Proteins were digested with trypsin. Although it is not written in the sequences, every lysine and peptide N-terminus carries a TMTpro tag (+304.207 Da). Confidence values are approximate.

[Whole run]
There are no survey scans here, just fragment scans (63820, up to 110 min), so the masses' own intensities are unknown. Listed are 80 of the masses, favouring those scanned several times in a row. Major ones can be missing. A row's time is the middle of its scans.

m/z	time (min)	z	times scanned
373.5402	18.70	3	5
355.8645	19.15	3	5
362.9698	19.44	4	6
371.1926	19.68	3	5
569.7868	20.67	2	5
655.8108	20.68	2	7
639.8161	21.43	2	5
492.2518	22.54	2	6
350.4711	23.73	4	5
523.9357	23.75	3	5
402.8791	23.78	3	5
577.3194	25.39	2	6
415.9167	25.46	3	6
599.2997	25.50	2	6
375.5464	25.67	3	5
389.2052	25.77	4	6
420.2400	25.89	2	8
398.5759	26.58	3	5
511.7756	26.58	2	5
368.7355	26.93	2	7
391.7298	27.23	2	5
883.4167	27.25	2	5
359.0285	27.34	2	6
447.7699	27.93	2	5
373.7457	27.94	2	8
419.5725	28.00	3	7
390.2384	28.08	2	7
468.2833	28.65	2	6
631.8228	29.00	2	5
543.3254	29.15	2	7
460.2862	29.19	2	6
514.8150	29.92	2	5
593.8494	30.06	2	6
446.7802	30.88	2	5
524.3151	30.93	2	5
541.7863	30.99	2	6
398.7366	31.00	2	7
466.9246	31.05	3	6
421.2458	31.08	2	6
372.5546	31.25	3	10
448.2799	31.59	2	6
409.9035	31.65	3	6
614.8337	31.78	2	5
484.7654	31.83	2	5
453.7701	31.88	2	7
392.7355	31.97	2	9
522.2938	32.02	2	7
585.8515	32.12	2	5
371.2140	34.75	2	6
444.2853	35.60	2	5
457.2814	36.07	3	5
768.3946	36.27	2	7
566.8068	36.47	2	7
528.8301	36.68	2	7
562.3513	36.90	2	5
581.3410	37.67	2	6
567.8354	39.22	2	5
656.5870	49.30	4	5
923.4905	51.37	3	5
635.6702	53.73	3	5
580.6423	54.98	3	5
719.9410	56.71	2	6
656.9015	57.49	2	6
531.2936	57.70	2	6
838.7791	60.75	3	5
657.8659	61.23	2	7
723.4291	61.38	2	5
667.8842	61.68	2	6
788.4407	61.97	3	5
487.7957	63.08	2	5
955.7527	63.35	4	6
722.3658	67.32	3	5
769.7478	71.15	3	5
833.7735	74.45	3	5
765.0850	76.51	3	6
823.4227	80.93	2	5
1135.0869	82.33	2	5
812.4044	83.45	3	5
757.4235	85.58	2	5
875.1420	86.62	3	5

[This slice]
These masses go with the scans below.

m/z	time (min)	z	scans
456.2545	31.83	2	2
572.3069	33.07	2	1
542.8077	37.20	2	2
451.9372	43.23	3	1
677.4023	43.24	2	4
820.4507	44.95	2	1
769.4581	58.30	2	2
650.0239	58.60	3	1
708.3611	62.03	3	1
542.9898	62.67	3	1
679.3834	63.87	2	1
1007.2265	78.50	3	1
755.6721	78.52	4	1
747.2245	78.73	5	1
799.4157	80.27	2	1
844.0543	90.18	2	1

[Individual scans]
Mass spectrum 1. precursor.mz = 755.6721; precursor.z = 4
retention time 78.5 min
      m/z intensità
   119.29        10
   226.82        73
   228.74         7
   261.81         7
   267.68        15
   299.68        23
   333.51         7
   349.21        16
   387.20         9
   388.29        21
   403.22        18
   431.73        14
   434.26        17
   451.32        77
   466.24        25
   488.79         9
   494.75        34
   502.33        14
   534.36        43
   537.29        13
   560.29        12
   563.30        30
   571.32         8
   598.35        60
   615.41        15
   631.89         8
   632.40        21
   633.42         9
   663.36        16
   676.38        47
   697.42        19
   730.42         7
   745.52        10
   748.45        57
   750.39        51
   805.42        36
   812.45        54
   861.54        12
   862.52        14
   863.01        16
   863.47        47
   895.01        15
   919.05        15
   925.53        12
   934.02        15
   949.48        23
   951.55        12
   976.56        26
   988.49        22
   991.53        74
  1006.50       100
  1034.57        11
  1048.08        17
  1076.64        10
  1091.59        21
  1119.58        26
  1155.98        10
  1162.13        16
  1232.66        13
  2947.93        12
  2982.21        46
Candidate sequences: {"EEIEGSGILSKDDIIDVM(+15.99)K": "confident"}
Ions assigned: 267.68 (y2-CH4SO++); 299.68 (y2++); 349.21 (y3++); 434.26 (b1); 451.32 (y1); 534.36 (y2-CH4SO); 563.30 (b2); 598.35 (y2); 633.42 (y3-CH4SO); 663.36 (int. KDD); 676.38 (b3); 697.42 (y3); 748.45 (y4-CH4SO); 750.39 (int. SKDD); 805.42 (b4); 812.45 (y4); 861.54 (y5-CH4SO); 925.53 (y5); 934.02 (b12++); 949.48 (b6); 988.49 (b7-H2O); 991.53 (b13++); 1006.50 (b7); 1048.08 (b14++); 1091.59 (a8); 1119.58 (b8); 1162.13 (b16++); 1232.66 (b9)

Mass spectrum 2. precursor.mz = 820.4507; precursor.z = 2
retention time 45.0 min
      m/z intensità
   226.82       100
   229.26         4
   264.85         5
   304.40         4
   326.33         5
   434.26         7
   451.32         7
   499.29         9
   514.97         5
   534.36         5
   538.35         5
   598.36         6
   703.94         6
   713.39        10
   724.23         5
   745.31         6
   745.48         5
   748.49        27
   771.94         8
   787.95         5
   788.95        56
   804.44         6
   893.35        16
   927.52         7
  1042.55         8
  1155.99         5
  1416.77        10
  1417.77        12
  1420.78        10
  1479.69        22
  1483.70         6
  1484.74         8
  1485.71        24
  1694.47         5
Candidate sequences: {"GHVDLTDM(+15.99)K": "fairly confident"}
Ions assigned: 451.32 (y1); 499.29 (b2); 534.36 (y2-CH4SO); 598.36 (b3); 713.39 (b4); 927.52 (b6); 1042.55 (b7)

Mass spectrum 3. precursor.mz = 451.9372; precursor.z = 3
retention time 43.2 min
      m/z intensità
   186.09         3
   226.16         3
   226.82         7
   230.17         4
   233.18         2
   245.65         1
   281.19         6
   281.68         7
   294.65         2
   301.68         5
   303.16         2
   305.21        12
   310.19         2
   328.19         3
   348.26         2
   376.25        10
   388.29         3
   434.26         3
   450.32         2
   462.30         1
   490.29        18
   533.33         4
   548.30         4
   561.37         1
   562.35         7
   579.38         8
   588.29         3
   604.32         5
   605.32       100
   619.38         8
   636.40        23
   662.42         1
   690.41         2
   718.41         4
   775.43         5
Candidate sequences: {"ANDLGQK": "confident"}
Ions assigned: 186.09 (int. GQ); 226.16 (y1++); 281.68 (y2-NH3++); 305.21 (cleaved tag); 310.19 (y3-NH3++); 348.26 (a1); 376.25 (b1); 462.30 (a2); 490.29 (b2); 561.37 (y2-H2O); 562.35 (y2-NH3); 579.38 (y2); 588.29 (b3-NH3); 605.32 (b3); 619.38 (y3-NH3); 636.40 (y3); 690.41 (a4); 718.41 (b4); 775.43 (b5)

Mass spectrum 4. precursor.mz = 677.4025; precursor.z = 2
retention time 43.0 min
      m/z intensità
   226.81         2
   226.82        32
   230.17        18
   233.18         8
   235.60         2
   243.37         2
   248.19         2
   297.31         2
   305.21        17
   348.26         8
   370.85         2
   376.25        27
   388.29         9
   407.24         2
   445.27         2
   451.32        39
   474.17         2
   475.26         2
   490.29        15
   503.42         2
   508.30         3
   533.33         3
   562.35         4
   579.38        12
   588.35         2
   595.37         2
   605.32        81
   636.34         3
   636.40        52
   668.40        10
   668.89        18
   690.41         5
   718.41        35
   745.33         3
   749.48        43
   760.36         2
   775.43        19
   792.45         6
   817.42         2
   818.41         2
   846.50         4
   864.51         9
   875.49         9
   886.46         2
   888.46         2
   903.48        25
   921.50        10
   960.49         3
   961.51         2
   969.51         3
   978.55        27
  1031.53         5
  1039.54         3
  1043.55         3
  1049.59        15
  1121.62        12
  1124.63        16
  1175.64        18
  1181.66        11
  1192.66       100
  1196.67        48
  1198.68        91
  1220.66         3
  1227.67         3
Same neutral mass as scan 3, at another charge and at about the same time. Recurring here: that scan's b1, b2, b3, b4, b5, y2 and y3.
Candidate sequences: {"ANDLGQK": "confident"}
Ions assigned: 305.21 (cleaved tag); 348.26 (a1); 376.25 (b1); 451.32 (y1); 490.29 (b2); 562.35 (y2-NH3); 579.38 (y2); 605.32 (b3); 636.40 (y3); 668.40 (precursor-H2O++); 668.89 (precursor-NH3++); 690.41 (a4); 718.41 (b4); 749.48 (y4); 775.43 (b5); 846.50 (y5-H2O); 864.51 (y5); 875.49 (a6); 886.46 (b6-NH3); 903.48 (b6); 978.55 (y6)

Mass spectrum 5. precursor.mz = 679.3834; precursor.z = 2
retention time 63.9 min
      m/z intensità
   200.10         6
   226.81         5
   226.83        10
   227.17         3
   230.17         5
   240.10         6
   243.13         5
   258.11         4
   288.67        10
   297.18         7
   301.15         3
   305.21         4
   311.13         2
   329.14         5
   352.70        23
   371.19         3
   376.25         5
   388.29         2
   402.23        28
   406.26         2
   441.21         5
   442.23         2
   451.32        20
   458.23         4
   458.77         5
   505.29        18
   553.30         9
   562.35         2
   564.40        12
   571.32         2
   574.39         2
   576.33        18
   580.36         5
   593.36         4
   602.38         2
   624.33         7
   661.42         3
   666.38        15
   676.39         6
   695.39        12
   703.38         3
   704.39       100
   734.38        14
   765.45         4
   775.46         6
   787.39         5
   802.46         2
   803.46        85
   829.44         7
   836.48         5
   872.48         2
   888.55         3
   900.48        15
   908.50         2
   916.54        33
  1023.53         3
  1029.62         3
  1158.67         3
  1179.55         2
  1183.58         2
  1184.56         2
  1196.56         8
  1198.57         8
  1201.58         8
Candidate sequences: {"AMGVDEK": "tentative"}
Ions assigned: 305.21 (cleaved tag); 376.25 (b1); 451.32 (y1); 562.35 (y2-H2O); 580.36 (y2); 695.39 (y3)
Another precursor seems to contribute: GFDYLPADR, charge 2, m/z 679.36; its peaks: 458.23 (y4); 571.32 (y5); 624.33 (b3); 734.38 (y6); 787.39 (b4); 900.48 (b5)

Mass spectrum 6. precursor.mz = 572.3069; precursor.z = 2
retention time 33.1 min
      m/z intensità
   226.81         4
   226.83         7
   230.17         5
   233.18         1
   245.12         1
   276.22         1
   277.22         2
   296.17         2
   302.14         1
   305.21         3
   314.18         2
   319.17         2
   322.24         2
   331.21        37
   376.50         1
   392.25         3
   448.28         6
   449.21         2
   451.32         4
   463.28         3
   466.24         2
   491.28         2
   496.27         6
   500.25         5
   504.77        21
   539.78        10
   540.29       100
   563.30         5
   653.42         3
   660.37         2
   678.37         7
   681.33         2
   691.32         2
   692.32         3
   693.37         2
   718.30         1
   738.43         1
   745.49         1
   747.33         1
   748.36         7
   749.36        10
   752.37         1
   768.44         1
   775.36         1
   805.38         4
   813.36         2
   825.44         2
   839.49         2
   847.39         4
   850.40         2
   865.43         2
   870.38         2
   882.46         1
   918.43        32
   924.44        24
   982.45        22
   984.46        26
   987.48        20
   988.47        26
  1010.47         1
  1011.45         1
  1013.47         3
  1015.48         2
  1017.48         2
Candidate sequences: {"SASQFGSR": "fairly confident"}
Ions assigned: 245.12 (y2-NH3); 302.14 (y3-NH3); 305.21 (cleaved tag); 319.17 (y3); 392.25 (b1); 449.21 (y4-NH3); 463.28 (b2); 466.24 (y4); 563.30 (precursor-H2O++); 660.37 (b4-H2O); 678.37 (b4); 681.33 (y6); 752.37 (y7); 825.44 (b5); 865.43 (b6-NH3); 882.46 (b6)

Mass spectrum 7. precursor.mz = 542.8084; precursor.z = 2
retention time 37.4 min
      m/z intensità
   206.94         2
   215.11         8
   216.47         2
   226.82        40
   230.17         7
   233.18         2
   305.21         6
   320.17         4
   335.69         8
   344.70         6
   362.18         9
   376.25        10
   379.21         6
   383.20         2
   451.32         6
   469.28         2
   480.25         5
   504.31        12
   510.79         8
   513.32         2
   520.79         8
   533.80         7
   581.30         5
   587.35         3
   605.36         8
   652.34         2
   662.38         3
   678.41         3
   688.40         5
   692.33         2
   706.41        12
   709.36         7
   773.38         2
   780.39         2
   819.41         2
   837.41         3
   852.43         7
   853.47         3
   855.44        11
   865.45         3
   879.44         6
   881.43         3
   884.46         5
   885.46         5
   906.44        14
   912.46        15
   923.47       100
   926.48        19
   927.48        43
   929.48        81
Candidate sequences: {"AQTTFGR": "confident"}
Ions assigned: 215.11 (y2-NH3); 305.21 (cleaved tag); 362.18 (y3-NH3); 376.25 (b1); 379.21 (y3); 480.25 (y4); 504.31 (b2); 533.80 (precursor-H2O++); 581.30 (y5); 587.35 (b3-H2O); 605.36 (b3); 678.41 (a4); 688.40 (b4-H2O); 692.33 (y6-NH3); 706.41 (b4); 709.36 (y6); 853.47 (b5)

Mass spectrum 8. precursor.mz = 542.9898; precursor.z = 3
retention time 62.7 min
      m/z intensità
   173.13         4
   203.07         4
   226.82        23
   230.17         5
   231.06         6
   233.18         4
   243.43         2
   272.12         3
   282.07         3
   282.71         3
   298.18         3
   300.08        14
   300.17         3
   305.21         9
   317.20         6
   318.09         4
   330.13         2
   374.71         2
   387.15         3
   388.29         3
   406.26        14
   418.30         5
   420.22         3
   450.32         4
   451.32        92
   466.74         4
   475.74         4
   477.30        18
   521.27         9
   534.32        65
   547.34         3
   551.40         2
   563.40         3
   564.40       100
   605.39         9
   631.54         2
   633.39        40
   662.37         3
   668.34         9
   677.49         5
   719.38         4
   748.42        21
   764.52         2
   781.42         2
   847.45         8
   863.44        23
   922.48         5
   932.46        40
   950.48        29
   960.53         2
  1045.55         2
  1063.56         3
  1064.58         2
Candidate sequences: {"TAGVDDSILK": "confident"}
Ions assigned: 203.07 (int. DS); 231.06 (int. DD); 272.12 (int. GVD); 282.71 (y2++); 300.08 (int. DDS-H2O); 305.21 (cleaved tag); 318.09 (int. DDS); 330.13 (int. VDD); 387.15 (int. GVDD); 406.26 (b1); 451.32 (y1); 477.30 (b2); 534.32 (b3); 564.40 (y2); 605.39 (a4); 633.39 (b4); 677.49 (y3); 748.42 (b5); 764.52 (y4); 863.44 (b6); 922.48 (a7); 932.46 (b7-H2O); 950.48 (b7); 1045.55 (b8-H2O); 1063.56 (b8)

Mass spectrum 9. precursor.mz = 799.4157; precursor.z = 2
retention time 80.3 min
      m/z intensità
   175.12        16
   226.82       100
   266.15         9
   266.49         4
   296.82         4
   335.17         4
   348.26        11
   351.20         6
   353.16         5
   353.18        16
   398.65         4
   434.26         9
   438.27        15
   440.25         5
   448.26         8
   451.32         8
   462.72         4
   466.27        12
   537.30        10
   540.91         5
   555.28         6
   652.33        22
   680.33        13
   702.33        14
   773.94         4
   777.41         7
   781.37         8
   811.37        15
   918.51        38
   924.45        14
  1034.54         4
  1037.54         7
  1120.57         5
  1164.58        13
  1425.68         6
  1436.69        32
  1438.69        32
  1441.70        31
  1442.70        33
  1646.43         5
Candidate sequences: {"EMDMLLTVGER": "confident"}
Ions assigned: 175.12 (y1); 434.26 (b1); 537.30 (a2); 652.33 (a3); 680.33 (b3); 811.37 (b4); 918.51 (y8); 924.45 (b5); 1037.54 (b6); 1120.57 (b7-H2O); 1164.58 (y10)

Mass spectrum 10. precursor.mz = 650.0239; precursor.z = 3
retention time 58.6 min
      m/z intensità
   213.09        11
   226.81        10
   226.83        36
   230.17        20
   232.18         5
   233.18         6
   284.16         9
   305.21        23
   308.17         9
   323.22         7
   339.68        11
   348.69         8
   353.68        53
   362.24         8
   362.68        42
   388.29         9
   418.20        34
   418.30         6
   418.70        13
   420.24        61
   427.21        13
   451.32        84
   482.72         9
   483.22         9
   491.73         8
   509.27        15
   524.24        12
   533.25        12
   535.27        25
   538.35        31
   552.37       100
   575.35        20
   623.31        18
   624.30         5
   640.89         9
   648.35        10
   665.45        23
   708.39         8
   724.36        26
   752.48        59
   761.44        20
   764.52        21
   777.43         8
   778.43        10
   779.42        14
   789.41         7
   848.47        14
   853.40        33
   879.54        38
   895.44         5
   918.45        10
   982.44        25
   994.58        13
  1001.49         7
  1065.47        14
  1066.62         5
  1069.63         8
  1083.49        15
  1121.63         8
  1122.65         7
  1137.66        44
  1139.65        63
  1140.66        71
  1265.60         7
Candidate sequences: {"GM(+15.99)NTEETLSLTK": "confident"}
Ions assigned: 305.21 (cleaved tag); 362.24 (b1); 451.32 (y1); 509.27 (b2); 552.37 (y2); 623.31 (b3); 665.45 (y3); 724.36 (b4); 752.48 (y4); 789.41 (b5-CH4SO); 853.40 (b5); 918.45 (b6-CH4SO); 982.44 (b6); 1065.47 (b7-H2O); 1083.49 (b7); 1265.60 (b9-H2O)

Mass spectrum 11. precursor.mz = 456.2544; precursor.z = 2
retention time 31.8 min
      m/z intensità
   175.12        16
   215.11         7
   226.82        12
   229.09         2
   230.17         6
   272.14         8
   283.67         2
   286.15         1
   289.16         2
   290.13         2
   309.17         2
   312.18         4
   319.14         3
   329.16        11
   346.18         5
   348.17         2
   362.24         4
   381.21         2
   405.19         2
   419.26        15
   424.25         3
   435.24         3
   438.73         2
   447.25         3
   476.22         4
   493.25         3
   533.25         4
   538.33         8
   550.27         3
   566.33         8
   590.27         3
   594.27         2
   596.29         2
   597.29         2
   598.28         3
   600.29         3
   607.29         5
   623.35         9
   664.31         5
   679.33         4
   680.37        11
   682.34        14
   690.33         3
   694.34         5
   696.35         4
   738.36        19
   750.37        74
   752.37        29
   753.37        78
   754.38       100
Candidate sequences: {"GGFGGGR": "fairly confident"}
Ions assigned: 175.12 (y1); 215.11 (y2-NH3); 272.14 (y3-NH3); 289.16 (y3); 319.14 (int. GFGG); 329.16 (y4-NH3); 346.18 (y4); 362.24 (b1); 419.26 (b2); 447.25 (precursor-H2O++); 476.22 (y5-NH3); 493.25 (y5); 533.25 (y6-NH3); 538.33 (a3); 550.27 (y6); 566.33 (b3); 623.35 (b4); 680.37 (b5)

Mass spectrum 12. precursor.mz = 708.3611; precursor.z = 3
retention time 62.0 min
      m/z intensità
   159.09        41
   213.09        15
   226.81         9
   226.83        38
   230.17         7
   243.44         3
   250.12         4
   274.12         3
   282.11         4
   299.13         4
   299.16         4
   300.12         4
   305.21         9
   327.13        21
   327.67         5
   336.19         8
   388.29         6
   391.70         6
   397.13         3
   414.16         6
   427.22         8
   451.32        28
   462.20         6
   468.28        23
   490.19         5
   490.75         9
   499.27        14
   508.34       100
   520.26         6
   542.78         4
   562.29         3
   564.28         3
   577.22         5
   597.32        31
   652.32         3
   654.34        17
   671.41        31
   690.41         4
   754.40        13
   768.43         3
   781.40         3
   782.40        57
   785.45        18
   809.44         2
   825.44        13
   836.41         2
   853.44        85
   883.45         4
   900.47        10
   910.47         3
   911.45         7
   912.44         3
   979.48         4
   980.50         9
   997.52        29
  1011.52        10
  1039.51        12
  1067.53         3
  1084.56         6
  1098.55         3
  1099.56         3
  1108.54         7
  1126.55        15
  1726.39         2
Candidate sequences: {"YEGQAWSPDNYGK": "confident"}
Ions assigned: 159.09 (immonium W); 213.09 (int. PD); 274.12 (int. WS); 282.11 (int. SPD-H2O); 300.12 (int. SPD); 305.21 (cleaved tag); 327.13 (int. PDN); 414.16 (int. SPDN); 451.32 (y1); 468.28 (b1); 490.19 (int. PDNY); 490.75 (y6-NH3++); 499.27 (y6++); 508.34 (y2); 542.78 (y7++); 597.32 (b2); 654.34 (b3); 671.41 (y3); 754.40 (a4); 768.43 (y4-NH3); 782.40 (b4); 785.45 (y4); 825.44 (a5); 836.41 (b5-NH3); 853.44 (b5); 883.45 (y5-NH3); 900.47 (y5); 980.50 (y6-NH3); 997.52 (y6); 1011.52 (a6); 1039.51 (b6); 1067.53 (y7-NH3); 1084.56 (y7); 1098.55 (a7); 1099.56 (a7 M+1); 1108.54 (b7-H2O); 1126.55 (b7)

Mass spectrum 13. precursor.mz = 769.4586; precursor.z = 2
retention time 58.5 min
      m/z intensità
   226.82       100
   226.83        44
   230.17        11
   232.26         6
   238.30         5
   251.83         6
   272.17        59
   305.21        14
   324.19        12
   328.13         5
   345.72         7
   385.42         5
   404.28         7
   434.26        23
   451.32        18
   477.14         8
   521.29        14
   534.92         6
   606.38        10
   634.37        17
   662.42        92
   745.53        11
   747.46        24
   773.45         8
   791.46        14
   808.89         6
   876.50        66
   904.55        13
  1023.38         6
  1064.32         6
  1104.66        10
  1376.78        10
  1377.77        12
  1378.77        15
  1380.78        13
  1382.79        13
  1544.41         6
Candidate sequences: {"ESILEPNK": "confident"}
Ions assigned: 305.21 (cleaved tag); 434.26 (b1); 451.32 (y1); 521.29 (b2); 606.38 (a3); 634.37 (b3); 662.42 (y3); 747.46 (b4); 773.45 (y4-H2O); 791.46 (y4); 876.50 (b5); 904.55 (y5); 1104.66 (y7)

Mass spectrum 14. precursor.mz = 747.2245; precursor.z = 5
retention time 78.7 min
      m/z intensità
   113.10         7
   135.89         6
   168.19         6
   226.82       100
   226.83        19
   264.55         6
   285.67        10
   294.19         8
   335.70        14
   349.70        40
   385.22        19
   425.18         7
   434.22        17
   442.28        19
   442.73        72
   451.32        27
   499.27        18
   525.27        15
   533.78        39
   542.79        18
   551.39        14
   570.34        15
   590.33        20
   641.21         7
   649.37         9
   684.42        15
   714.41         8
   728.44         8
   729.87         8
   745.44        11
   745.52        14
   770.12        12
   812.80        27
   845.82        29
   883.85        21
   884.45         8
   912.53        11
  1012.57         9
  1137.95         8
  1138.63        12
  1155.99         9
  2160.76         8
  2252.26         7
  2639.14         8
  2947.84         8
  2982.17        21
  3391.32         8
Candidate sequences: {"HQQADLSLVEAADKYAELEKEK": "fairly confident"}
Ions assigned: 285.67 (b2++); 349.70 (b3++); 385.22 (b4++); 434.22 (b5-NH3++); 442.28 (b1); 442.73 (b5++); 451.32 (y1); 499.27 (b6++); 533.78 (b7-H2O++); 542.79 (b7++); 570.34 (b2); 590.33 (b8-H2O++); 812.80 (y13+++); 845.82 (y14+++); 884.45 (b5); 912.53 (y16+++)

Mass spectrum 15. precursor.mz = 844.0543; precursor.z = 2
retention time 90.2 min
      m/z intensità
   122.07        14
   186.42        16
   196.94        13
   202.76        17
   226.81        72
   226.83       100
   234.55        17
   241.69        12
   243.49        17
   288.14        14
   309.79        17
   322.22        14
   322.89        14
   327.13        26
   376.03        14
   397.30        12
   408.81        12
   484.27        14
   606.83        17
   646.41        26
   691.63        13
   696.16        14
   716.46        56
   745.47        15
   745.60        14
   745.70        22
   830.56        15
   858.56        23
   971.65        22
Candidate sequences: {"ILDVLIPPAK": "fairly confident"}
Ions assigned: 646.41 (b3); 716.46 (y4); 745.47 (b4); 830.56 (a5); 858.56 (b5); 971.65 (b6)

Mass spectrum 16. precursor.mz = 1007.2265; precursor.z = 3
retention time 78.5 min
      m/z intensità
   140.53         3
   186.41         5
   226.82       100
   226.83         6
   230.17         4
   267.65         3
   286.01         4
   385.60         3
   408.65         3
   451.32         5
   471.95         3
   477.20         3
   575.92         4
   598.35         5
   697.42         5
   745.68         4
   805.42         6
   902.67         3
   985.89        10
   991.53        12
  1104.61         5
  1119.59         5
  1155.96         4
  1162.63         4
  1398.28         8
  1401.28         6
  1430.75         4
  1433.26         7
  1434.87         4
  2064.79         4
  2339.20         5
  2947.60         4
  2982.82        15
Same neutral mass as scan 1, in a different charge state and at about the same time. The peaks in common include scan 1's b4, b8, b13++, y1, y2 and y3.
Candidate sequences: {"EEIEGSGILSKDDIIDVM(+15.99)K": "fairly confident"}
Ions assigned: 451.32 (y1); 598.35 (y2); 697.42 (y3); 805.42 (b4); 985.89 (precursor-CH4SO+++); 991.53 (b13++); 1104.61 (b15++); 1119.59 (b8)

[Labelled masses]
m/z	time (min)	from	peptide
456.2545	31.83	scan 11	GGFGGGR
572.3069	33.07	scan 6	SASQFGSR
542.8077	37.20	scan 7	AQTTFGR
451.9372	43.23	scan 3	ANDLGQK
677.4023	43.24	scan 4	ANDLGQK
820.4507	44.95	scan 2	GHVDLTDM(+15.99)K
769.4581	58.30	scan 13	ESILEPNK
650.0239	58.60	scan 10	GM(+15.99)NTEETLSLTK
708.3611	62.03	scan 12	YEGQAWSPDNYGK
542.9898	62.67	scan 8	TAGVDDSILK
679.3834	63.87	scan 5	AMGVDEK (only a guess)
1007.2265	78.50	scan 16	EEIEGSGILSKDDIIDVM(+15.99)K
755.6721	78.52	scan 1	EEIEGSGILSKDDIIDVM(+15.99)K
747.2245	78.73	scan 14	HQQADLSLVEAADKYAELEKEK
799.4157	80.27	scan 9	EMDMLLTVGER
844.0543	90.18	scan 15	ILDVLIPPAK